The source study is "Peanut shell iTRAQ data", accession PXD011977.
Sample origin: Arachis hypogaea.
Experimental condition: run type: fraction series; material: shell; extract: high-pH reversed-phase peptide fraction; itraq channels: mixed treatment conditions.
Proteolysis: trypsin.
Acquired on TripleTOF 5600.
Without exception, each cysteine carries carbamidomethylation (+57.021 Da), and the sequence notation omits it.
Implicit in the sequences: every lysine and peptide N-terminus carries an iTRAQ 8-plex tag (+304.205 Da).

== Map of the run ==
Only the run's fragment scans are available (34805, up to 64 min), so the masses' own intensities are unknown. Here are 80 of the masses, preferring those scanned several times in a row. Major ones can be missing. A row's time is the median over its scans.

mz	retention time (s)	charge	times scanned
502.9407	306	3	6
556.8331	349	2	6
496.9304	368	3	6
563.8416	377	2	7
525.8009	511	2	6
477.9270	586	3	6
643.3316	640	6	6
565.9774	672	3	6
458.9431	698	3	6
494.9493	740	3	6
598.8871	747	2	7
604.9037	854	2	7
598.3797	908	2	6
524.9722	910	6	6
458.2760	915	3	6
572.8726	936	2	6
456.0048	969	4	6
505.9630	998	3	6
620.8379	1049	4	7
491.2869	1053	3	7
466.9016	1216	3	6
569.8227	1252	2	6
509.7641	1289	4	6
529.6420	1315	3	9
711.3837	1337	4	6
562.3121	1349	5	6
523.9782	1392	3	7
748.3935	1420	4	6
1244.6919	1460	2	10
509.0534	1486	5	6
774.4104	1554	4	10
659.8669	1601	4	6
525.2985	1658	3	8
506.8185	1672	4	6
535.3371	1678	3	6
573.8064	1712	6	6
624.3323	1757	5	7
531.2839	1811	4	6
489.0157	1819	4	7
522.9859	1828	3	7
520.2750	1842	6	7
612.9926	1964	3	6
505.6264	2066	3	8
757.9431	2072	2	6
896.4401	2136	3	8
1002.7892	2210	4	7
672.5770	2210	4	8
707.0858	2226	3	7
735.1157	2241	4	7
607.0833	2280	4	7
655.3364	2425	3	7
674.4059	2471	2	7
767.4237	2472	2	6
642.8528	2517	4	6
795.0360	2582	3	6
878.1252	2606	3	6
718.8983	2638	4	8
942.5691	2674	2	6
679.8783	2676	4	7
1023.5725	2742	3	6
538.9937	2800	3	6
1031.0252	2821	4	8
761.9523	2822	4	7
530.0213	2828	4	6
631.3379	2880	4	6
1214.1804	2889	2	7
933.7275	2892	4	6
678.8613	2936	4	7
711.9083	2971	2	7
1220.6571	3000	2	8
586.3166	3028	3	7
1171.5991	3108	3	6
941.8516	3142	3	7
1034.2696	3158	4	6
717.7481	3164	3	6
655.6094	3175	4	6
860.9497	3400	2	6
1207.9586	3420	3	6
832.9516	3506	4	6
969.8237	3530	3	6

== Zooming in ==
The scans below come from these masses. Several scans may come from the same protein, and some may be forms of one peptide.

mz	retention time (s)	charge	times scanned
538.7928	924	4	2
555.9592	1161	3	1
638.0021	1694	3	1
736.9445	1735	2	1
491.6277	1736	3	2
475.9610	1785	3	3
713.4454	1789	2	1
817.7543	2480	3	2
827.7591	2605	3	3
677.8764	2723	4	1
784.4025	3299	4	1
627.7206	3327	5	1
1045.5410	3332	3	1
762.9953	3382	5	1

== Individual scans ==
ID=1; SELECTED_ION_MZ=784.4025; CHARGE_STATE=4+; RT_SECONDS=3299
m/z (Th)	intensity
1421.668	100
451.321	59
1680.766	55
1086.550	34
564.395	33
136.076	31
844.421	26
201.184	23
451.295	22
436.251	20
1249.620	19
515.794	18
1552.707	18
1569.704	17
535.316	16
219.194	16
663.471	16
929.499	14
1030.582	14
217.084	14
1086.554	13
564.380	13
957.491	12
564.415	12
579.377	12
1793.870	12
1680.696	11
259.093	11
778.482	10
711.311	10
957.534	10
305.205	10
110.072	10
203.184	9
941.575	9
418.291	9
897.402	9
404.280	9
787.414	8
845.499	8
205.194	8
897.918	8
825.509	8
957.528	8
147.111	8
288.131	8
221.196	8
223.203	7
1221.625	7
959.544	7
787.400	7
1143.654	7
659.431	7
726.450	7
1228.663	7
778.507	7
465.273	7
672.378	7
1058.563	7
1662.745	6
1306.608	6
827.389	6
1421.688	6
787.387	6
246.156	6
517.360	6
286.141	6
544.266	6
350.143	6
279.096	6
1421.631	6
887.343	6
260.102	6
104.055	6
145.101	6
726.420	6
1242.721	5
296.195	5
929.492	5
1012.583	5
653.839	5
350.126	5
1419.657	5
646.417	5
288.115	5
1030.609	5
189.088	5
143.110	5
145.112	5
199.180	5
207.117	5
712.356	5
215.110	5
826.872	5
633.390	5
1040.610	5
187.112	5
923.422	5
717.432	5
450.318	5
Assigned peaks: 104.055 Imm-M; 110.072 Imm-H; 136.076 Imm-Y; 189.088 int(SE-CO); 217.084 int(SE); 279.096 int(YD); 286.141 int(N[Deamidated]GI); 436.251 b1+; 451.321 y1+; 535.316 b2+; 564.395 y2+; 663.471 y3+; 672.378 b3+; 778.507 y4+; 787.414 b4+; 827.389 b5-NH3+; 844.421 b5+; 941.575 y5+; 957.528 b6+; 1012.583 y6+; 1058.563 a7+; 1086.554 b7+; 1221.625 a8+; 1228.663 y8+; 1249.620 b8+; 1421.668 b10+; 1552.707 b11+; 1662.745 b12-H2O+; 1680.766 b12+; 1793.870 b13+
Possible sequences:
* MVHN[Deamidated]GIEYGDMQLISEAYDVLK (confidence 98%)
From: 6-phosphogluconate dehydrogenase, decarboxylating (Ahy_A04g020728, A0A445DIG0)

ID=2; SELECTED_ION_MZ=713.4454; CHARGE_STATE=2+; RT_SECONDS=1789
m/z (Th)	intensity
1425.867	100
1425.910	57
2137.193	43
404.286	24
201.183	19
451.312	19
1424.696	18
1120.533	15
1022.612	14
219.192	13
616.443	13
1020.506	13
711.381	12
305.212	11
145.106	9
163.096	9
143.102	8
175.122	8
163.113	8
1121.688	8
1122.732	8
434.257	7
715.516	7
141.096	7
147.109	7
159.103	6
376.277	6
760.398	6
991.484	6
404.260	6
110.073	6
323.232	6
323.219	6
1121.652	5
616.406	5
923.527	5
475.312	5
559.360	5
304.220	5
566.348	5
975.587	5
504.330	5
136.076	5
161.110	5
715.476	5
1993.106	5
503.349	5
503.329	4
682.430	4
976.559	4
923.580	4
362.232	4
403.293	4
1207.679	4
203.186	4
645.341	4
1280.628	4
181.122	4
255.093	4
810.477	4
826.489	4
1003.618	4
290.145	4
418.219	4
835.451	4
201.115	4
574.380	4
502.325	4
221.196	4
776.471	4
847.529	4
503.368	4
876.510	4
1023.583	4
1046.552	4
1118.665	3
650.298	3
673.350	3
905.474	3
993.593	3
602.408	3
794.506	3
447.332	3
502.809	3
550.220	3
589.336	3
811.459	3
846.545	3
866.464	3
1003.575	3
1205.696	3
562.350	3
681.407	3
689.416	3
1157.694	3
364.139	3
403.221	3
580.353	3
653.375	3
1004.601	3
Assigned peaks: 305.212 intact tag; 404.286 b1+; 451.312 y1+; 502.809 y6-H2O++; 503.349 b2+; 562.350 y2-H2O+; 580.353 y2+; 616.443 b3+; 715.516 b4+; 810.477 y4+; 846.545 b5+; 975.587 b6+; 1004.601 y6-H2O+; 1022.612 y6+
Possible sequences:
* VVLVMEK (confidence 90%)
From: a variant or close relative of NADP-dependent glyceraldehyde-3-phosphate dehydrogenase (Ahy_B01g055207, A0A445AVK1)

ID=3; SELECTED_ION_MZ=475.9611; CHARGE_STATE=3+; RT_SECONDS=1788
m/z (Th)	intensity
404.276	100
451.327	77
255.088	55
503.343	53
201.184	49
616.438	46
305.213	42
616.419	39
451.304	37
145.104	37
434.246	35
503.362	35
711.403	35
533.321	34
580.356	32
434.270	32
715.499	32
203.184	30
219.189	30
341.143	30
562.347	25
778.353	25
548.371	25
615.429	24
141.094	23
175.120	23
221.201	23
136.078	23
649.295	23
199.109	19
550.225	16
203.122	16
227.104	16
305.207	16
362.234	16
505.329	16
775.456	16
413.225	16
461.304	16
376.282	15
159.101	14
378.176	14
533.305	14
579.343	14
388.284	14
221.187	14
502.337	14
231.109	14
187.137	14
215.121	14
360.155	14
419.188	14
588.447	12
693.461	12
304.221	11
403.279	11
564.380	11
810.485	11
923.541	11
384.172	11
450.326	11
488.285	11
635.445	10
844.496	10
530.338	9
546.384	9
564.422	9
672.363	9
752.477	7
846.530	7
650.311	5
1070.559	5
The same neutral mass as scan 2, at another charge and at about the same time. Recurring here: scan 2's b1+, b2+, b3+, b4+, b5+, y2+ and y4+.
Assigned peaks: 305.213 intact tag; 360.155 int(VME); 376.282 a1+; 404.276 b1+; 451.327 y1+; 503.343 b2+; 562.347 y2-H2O+; 580.356 y2+; 588.447 a3+; 616.438 b3+; 711.403 y3+; 715.499 b4+; 810.485 y4+; 846.530 b5+; 923.541 y5+
Possible sequences:
* VVLVMEK (confidence 99%)
From: a variant or close relative of NADP-dependent glyceraldehyde-3-phosphate dehydrogenase (Ahy_B01g055207, A0A445AVK1)

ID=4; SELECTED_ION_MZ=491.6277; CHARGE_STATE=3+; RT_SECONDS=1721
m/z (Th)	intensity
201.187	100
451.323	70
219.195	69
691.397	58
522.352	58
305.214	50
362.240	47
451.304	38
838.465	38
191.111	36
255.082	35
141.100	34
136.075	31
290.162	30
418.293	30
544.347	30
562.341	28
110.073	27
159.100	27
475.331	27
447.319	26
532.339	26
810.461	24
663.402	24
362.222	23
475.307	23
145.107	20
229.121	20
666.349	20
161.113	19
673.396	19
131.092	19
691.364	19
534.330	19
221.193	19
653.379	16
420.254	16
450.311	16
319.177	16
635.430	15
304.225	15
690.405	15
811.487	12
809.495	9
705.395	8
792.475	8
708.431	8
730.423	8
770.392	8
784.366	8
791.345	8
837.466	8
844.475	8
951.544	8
Assigned peaks: 305.214 intact tag; 362.240 b1+; 447.319 a2+; 451.323 y1+; 522.352 y2+; 544.347 b3-H2O+; 562.341 b3+; 635.430 y3+; 663.402 a4+; 691.397 b4+; 838.465 b5+; 951.544 b6+
Possible sequences:
* GLSEFIAK (confidence 99%)
From: a variant or close relative of Glabrous enhancer-binding protein-like DBD domain-containing protein (Ahy_B06g084634, A0A444YSF8)

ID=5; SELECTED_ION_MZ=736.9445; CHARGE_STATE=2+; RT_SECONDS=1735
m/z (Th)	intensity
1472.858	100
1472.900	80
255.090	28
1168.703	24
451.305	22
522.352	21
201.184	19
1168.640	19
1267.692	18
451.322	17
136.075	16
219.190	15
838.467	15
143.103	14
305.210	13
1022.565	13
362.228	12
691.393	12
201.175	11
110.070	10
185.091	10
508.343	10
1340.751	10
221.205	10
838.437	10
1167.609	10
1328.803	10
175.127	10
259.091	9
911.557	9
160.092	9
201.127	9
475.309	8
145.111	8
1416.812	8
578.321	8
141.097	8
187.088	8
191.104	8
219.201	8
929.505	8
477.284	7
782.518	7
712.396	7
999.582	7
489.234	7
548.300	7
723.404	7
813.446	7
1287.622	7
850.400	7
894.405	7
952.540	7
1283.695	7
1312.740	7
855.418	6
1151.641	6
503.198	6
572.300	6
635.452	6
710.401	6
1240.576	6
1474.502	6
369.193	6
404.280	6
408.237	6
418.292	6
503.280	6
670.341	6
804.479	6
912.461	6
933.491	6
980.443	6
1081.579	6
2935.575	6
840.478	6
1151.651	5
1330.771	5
Same neutral mass as scan 4, in a different charge state and at about the same time. The peaks in common include that scan's b4+, b5+, y1+ and y2+.
Assigned peaks: 362.228 b1+; 451.322 y1+; 475.309 b2+; 522.352 y2+; 635.452 y3+; 691.393 b4+; 782.518 y4+; 838.467 b5+; 911.557 y5+; 1022.565 b7+; 1472.900 p+
Possible sequences:
* GLSEFIAK (confidence 90%)
From: a variant or close relative of Glabrous enhancer-binding protein-like DBD domain-containing protein (Ahy_B06g084634, A0A444YSF8)

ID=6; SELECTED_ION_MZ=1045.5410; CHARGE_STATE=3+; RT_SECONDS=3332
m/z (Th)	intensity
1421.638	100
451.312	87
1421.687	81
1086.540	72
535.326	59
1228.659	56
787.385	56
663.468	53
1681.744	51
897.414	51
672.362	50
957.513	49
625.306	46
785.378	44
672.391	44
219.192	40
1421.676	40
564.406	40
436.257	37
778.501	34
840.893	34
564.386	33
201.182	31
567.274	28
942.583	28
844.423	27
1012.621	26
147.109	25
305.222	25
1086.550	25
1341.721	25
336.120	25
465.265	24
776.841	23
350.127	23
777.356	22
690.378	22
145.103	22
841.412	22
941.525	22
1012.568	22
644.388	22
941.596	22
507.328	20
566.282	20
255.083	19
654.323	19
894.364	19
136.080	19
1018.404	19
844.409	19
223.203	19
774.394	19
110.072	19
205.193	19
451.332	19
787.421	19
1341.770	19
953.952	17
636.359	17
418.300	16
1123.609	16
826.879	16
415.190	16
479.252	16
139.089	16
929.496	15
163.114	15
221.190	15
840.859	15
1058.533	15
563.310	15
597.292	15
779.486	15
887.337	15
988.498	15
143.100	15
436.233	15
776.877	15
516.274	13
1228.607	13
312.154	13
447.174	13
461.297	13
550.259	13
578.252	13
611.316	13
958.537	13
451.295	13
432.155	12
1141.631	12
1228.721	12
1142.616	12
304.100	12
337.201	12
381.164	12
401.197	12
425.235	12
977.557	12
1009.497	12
The same neutral mass as scan 1, at another charge. Recurring here: that scan's b6+, b7+, b10+, y1+, y2+, y3+, y4+ and y8+.
Assigned peaks: 110.072 Imm-H; 336.120 int(YGD); 432.155 int(GDMQ); 436.257 b1+; 451.312 y1+; 479.252 b6++; 507.328 a2+; 535.326 b2+; 564.406 y2+; 625.306 b8++; 644.388 a3+; 663.468 y3+; 672.391 b3+; 778.501 y4+; 787.421 b4+; 840.893 b12++; 844.423 b5+; 897.414 b13++; 957.513 b6+; 988.498 b15-H2O++; 1086.550 b7+; 1123.609 y7-H2O+; 1141.631 y7+; 1228.659 y8+; 1341.770 y9+; 1421.676 b10+
Possible sequences:
* MVHN[Deamidated]GIEYGDMQLISEAYDVLK (confidence 98%)
From: 6-phosphogluconate dehydrogenase, decarboxylating (Ahy_A04g020728, A0A445DIG0)

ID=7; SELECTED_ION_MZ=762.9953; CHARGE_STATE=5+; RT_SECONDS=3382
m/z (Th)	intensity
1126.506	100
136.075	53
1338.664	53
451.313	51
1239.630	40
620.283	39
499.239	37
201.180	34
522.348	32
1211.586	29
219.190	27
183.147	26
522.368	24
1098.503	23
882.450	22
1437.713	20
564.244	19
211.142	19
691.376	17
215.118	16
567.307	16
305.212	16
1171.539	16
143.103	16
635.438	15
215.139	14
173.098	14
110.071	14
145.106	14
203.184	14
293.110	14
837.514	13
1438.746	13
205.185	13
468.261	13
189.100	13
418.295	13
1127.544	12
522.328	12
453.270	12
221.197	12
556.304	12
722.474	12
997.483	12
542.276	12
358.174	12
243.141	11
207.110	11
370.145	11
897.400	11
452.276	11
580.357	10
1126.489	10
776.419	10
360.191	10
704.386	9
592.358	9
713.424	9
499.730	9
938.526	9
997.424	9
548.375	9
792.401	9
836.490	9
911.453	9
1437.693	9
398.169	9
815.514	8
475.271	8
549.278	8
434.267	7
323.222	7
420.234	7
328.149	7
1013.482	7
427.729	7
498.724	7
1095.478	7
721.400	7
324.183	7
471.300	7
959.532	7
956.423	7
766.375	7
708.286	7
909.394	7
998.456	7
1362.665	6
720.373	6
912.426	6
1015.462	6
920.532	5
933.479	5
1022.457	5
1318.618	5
Assigned peaks: 110.071 Imm-H; 136.075 Imm-Y; 305.212 intact tag; 360.191 b4++; 451.313 y1+; 453.270 int(PIIE); 471.300 a2+; 499.239 b6++; 522.348 y2+; 556.304 b3+; 635.438 y3+; 722.474 y4+; 837.514 y5+; 882.450 b5+; 920.532 y6-H2O+; 997.483 b6+; 1126.506 b7+; 1338.664 b9+; 1437.713 b10+
Possible sequences:
* GHGYYDELVVPIIENTAYEYELTDSLAK (confidence 90%)
From: Probable bifunctional methylthioribulose-1-phosphate dehydratase/enolase-phosphatase E1 (Ahy_B08g092587, A0A444Y4A9)

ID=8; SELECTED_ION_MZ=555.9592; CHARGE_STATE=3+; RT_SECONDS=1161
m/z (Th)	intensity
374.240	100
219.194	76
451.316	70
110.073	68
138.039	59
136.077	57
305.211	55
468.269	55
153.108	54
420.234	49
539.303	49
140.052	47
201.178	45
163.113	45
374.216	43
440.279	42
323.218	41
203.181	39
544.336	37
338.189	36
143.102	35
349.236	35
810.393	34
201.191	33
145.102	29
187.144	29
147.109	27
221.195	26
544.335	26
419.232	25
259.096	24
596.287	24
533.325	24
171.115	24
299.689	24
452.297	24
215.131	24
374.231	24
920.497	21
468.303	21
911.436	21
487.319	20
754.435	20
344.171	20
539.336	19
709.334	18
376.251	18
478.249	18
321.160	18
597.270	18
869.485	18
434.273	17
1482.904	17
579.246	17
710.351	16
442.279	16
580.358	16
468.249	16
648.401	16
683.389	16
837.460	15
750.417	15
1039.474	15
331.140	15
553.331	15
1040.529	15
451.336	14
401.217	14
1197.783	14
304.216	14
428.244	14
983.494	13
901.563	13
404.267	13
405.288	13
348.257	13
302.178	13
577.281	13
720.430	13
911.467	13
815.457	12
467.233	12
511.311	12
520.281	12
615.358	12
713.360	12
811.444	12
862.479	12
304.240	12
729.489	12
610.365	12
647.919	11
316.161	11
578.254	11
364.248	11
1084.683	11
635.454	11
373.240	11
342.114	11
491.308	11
Assigned peaks: none
Possible sequences: unidentified

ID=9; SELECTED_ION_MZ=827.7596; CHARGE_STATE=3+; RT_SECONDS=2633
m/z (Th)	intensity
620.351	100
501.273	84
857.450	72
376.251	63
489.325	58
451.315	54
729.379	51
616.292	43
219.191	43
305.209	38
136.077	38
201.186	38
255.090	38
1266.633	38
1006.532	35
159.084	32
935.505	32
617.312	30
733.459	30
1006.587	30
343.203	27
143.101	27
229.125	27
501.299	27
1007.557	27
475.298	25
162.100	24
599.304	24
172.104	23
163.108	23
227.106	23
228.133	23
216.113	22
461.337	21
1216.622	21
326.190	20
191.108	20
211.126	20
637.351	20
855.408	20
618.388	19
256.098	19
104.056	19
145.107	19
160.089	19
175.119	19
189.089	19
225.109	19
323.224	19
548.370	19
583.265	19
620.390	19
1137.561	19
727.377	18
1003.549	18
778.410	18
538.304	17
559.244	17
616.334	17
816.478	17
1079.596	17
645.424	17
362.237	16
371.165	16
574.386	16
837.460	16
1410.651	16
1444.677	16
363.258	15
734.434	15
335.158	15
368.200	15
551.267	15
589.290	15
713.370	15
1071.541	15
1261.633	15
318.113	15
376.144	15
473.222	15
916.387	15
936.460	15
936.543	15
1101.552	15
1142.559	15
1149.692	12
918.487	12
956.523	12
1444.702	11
Assigned peaks: 104.056 Imm-M; 175.119 y1+; 318.113 int(DAM); 343.203 y3+; 376.251 b1+; 461.337 a2+; 489.325 b2+; 501.273 y5+; 599.304 y12-H2O++; 729.379 y7+; 733.459 b4+; 857.450 y8+; 935.505 b6+; 956.523 y9+; 1266.633 b9+
Possible sequences:
* AIMISDAMETGTVQIN[Deamidated]SAPAR (confidence 99%)
From: a variant or close relative of NADP-dependent glyceraldehyde-3-phosphate dehydrogenase (Ahy_B01g055207, A0A445AVK1)

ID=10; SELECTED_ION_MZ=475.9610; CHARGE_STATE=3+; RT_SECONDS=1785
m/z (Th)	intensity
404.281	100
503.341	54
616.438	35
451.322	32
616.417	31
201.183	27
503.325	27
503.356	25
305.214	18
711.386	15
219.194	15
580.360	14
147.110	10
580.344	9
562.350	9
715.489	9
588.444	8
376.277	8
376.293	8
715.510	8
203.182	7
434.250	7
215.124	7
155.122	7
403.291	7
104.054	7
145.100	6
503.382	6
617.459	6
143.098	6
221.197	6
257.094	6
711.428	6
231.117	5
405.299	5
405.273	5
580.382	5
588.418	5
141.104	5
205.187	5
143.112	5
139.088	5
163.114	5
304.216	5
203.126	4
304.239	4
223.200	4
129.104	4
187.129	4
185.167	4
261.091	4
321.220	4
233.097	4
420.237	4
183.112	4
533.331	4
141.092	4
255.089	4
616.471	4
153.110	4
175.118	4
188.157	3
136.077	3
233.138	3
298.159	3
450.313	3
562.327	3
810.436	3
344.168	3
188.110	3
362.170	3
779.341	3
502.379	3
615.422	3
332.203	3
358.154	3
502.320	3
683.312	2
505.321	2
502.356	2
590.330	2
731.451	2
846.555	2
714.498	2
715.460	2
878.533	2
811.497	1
Same precursor as scan 3 and at about the same time. Recurring here: scan 3's b1+, b3+, b4+, y1+ and y2+.
Assigned peaks: 104.054 Imm-M; 305.214 intact tag; 376.293 a1+; 404.281 b1+; 451.322 y1+; 503.356 b2+; 562.350 y2-H2O+; 580.360 y2+; 588.444 a3+; 616.438 b3+; 715.510 b4+; 846.555 b5+
Possible sequences:
* VVLVMEK (confidence 98%)
From: a variant or close relative of NADP-dependent glyceraldehyde-3-phosphate dehydrogenase (Ahy_B01g055207, A0A445AVK1)

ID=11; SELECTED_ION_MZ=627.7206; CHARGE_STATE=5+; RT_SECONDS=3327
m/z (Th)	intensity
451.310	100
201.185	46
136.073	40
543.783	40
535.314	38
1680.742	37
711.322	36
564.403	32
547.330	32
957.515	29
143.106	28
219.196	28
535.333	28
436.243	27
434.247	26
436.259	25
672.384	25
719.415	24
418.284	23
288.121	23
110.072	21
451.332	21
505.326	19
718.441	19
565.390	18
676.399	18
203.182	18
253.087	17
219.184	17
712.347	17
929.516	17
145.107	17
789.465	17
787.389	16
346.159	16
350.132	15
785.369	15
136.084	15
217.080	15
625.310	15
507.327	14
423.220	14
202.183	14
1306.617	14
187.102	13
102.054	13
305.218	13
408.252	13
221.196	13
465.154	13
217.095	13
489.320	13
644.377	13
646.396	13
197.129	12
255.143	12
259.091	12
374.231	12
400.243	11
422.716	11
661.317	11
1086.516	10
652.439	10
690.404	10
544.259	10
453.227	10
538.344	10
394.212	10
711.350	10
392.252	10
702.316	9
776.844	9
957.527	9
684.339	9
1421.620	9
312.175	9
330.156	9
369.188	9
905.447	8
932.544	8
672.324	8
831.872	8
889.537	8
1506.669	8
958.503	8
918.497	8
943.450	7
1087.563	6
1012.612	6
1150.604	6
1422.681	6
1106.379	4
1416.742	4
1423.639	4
Same neutral mass as scan 1, at another charge and at about the same time. Recurring here: that scan's b1+, b2+, b3+, b6+, b12+, y1+ and y2+.
Assigned peaks: 102.054 Imm-E; 110.072 Imm-H; 136.073 Imm-Y; 288.121 int(SEA); 394.212 b4++; 408.252 a1+; 422.716 b5++; 436.259 b1+; 451.310 y1+; 507.327 a2+; 535.314 b2+; 543.783 b7++; 564.403 y2+; 625.310 b8++; 644.377 a3+; 672.384 b3+; 711.350 b10++; 719.415 y10-NH3++; 776.844 b11++; 831.872 b12-H2O++; 929.516 a6+; 957.515 b6+; 1012.612 y6+; 1306.617 b9+; 1680.742 b12+
Possible sequences:
* MVHN[Deamidated]GIEYGDMQLISEAYDVLK (confidence 98%)
From: 6-phosphogluconate dehydrogenase, decarboxylating (Ahy_A04g020728, A0A445DIG0)

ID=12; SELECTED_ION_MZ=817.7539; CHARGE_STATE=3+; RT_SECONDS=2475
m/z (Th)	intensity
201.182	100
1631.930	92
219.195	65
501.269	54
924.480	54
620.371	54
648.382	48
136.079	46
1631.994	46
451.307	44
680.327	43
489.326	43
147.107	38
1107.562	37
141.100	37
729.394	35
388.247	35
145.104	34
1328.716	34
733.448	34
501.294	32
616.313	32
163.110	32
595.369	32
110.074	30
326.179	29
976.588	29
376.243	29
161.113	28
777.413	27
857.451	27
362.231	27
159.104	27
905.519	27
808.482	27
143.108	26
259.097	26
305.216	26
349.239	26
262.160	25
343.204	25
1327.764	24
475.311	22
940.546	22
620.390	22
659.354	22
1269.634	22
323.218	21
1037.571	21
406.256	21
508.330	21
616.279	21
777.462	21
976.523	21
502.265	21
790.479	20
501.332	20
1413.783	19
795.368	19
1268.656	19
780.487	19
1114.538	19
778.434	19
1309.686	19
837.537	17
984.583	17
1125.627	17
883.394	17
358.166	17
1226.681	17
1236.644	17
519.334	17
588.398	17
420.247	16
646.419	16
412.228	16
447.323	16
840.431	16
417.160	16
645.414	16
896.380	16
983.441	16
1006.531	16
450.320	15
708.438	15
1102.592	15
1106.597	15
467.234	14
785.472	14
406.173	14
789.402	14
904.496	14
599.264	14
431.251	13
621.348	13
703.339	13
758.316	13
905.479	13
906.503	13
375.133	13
Assigned peaks: 326.179 y3-NH3+; 343.204 y3+; 376.243 b1+; 489.326 b2+; 501.269 y5+; 616.313 y6+; 620.371 b3+; 729.394 y7+; 733.448 b4+; 790.479 b5+; 840.431 y8-NH3+; 857.451 y8+; 905.519 b6+; 1236.644 b9+
Possible sequences:
* AIMIGDAMETGTVQIN[Deamidated]SAPAR (confidence 95%)
From: NADP-dependent glyceraldehyde-3-phosphate dehydrogenase (Ahy_B01g055207, A0A445AVK1)

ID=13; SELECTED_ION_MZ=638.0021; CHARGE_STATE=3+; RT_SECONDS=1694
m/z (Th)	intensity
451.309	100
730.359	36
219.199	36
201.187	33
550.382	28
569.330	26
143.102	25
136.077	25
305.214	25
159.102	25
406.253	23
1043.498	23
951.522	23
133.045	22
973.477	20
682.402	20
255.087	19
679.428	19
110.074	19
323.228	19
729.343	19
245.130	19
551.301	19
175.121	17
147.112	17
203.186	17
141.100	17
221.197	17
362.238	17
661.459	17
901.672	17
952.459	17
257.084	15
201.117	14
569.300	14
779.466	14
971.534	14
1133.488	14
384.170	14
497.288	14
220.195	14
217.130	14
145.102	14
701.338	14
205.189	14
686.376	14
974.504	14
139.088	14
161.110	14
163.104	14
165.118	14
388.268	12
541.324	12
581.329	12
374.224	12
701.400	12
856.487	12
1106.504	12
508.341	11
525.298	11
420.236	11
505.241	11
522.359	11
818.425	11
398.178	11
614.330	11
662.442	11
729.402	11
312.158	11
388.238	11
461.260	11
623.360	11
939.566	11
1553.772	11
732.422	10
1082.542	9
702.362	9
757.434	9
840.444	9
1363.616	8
Assigned peaks: 136.077 Imm-Y; 406.253 b1+; 451.309 y1+; 461.260 y5-NH3++; 541.324 a2+; 550.382 y2+; 551.301 b2-H2O+; 569.330 b2+; 679.428 y3+; 729.343 b3+; 973.477 b5+; 1133.488 b6+
Possible sequences:
* TYCPFCVEVK isolated at M+1 (confidence 90%)
From: Glutaredoxin (Ahy_A06g029944, A0A445CUP0)

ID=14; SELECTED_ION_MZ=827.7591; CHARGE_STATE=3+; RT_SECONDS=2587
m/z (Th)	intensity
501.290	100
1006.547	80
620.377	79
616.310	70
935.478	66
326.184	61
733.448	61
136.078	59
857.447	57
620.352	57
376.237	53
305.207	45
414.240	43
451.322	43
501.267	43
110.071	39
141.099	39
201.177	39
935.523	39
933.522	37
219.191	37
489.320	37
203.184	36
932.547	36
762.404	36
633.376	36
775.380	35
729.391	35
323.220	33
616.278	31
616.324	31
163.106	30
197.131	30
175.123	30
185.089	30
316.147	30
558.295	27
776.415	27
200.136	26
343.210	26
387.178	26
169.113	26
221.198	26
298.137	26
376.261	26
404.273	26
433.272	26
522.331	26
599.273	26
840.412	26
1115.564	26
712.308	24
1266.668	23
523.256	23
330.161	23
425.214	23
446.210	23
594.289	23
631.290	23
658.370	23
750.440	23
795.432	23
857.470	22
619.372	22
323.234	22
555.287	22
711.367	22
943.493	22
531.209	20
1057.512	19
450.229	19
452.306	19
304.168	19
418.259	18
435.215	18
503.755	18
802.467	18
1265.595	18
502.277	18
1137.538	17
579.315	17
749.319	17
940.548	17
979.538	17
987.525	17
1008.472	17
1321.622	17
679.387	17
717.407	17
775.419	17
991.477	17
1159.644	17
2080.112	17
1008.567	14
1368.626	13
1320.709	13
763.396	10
Same precursor as scan 9. The peaks in common include scan 9's b4+, b6+, y3+, y7+ and y8+.
Assigned peaks: 326.184 y3-NH3+; 343.210 y3+; 414.240 y4+; 599.273 y6-NH3+; 616.310 y6+; 620.377 b3+; 711.367 y7-H2O+; 729.391 y7+; 733.448 b4+; 802.467 b5-H2O+; 840.412 y8-NH3+; 857.447 y8+; 935.523 b6+; 1006.547 b7+
Possible sequences:
* AIMISDAMETGTVQIN[Deamidated]SAPAR (confidence 75%)
From: a variant or close relative of NADP-dependent glyceraldehyde-3-phosphate dehydrogenase (Ahy_B01g055207, A0A445AVK1), if the peptide is right

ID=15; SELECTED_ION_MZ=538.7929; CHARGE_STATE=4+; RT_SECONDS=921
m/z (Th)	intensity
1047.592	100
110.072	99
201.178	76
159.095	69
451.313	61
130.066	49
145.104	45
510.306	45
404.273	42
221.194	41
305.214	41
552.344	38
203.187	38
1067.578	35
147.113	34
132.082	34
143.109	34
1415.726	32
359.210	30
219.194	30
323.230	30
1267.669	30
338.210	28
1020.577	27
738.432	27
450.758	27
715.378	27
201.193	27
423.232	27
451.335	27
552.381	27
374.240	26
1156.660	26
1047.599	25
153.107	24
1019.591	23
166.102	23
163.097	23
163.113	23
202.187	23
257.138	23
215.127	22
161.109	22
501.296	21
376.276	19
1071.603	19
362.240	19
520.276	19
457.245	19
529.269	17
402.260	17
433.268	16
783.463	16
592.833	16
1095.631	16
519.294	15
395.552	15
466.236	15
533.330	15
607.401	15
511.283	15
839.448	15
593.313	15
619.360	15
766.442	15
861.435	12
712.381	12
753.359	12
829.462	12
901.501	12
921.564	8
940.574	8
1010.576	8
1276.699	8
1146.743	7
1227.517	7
Assigned peaks: 110.072 Imm-H; 338.210 b3++; 376.276 a1+; 395.552 b8+++; 404.273 b1+; 450.758 b6++; 451.313 y1+; 501.296 b2-H2O+; 519.294 b2+; 592.833 b8++; 738.432 y3+; 829.462 b5+; 1019.591 a7+; 1047.592 b7+; 1267.669 b9-H2O+
Possible sequences:
* VDRPGAFHTEWTK (confidence 95%)
From: 6-phosphogluconate dehydrogenase, decarboxylating (Ahy_A04g020728, A0A445DIG0)

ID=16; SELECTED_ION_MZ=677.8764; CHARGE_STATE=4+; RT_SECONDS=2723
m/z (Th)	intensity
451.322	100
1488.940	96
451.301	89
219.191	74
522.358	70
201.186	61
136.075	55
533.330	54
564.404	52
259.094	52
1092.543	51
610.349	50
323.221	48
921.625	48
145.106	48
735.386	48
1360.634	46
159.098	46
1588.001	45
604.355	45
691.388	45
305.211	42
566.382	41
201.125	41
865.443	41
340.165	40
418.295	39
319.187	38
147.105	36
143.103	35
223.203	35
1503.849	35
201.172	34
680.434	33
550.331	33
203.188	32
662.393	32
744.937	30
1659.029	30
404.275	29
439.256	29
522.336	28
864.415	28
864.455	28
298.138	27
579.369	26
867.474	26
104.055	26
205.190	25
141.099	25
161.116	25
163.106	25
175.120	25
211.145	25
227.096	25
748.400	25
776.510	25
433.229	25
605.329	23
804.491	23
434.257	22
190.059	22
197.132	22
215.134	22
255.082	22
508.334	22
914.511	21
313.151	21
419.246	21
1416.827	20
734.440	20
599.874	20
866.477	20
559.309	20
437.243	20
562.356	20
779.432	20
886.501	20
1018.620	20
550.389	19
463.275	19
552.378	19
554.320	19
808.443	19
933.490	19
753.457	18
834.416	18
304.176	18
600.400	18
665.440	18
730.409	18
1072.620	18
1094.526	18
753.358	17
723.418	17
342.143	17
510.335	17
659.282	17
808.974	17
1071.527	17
Assigned peaks: 104.055 Imm-M; 305.211 intact tag; 418.295 b1+; 451.322 y1+; 533.330 b2+; 599.874 y5++; 604.355 b3+; 735.386 b4+; 808.974 y9++; 864.455 b5+; 866.477 y10++; 914.511 y11-NH3++; 1092.543 b7+; 1416.827 y7+; 1503.849 y8+
Possible sequences:
* LDAMELDLSSMESVKK (confidence 90%)
From: Short-chain dehydrogenase TIC 32 (Ahy_B09g100257, A0A444XXC6)

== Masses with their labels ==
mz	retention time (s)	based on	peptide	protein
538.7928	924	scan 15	VDRPGAFHTEWTK	6-phosphogluconate dehydrogenase, decarboxylating (A0A445DIG0)
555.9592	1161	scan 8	unassigned	-
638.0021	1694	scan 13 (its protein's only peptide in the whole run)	TYCPFCVEVK isolated at M+1	Glutaredoxin (A0A445CUP0) (rests on one peptide)
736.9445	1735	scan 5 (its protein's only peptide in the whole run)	GLSEFIAK	a variant or close relative of Glabrous enhancer-binding protein-like DBD domain-containing protein (A0A444YSF8) (rests on one peptide)
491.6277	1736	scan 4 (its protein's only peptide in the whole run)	GLSEFIAK	a variant or close relative of Glabrous enhancer-binding protein-like DBD domain-containing protein (A0A444YSF8) (rests on one peptide)
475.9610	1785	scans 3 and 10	VVLVMEK	a variant or close relative of NADP-dependent glyceraldehyde-3-phosphate dehydrogenase (A0A445AVK1)
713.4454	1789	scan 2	VVLVMEK	a variant or close relative of NADP-dependent glyceraldehyde-3-phosphate dehydrogenase (A0A445AVK1)
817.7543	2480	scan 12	AIMIGDAMETGTVQIN[Deamidated]SAPAR	NADP-dependent glyceraldehyde-3-phosphate dehydrogenase (A0A445AVK1)
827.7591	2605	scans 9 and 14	AIMISDAMETGTVQIN[Deamidated]SAPAR	a variant or close relative of NADP-dependent glyceraldehyde-3-phosphate dehydrogenase (A0A445AVK1)
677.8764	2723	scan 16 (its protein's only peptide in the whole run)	LDAMELDLSSMESVKK	Short-chain dehydrogenase TIC 32 (A0A444XXC6) (rests on one peptide)
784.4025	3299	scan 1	MVHN[Deamidated]GIEYGDMQLISEAYDVLK	6-phosphogluconate dehydrogenase, decarboxylating (A0A445DIG0)
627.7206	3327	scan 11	MVHN[Deamidated]GIEYGDMQLISEAYDVLK	6-phosphogluconate dehydrogenase, decarboxylating (A0A445DIG0)
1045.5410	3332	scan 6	MVHN[Deamidated]GIEYGDMQLISEAYDVLK	6-phosphogluconate dehydrogenase, decarboxylating (A0A445DIG0)
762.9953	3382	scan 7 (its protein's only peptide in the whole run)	GHGYYDELVVPIIENTAYEYELTDSLAK	Probable bifunctional methylthioribulose-1-phosphate dehydratase/enolase-phosphatase E1 (A0A444Y4A9) (rests on one peptide)

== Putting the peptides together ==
- Scans 1, 6, 11 and 15: 2 peptides of 6-phosphogluconate dehydrogenase, decarboxylating (Ahy_A04g020728, A0A445DIG0). These scans cover residues 190-211 and 472-484 of its 497 residues.
- Scans 2, 3, 9, 10 and 12: 3 peptides of NADP-dependent glyceraldehyde-3-phosphate dehydrogenase (Ahy_B01g055207, A0A445AVK1) or of its close relatives. Scan 14 may belong here too.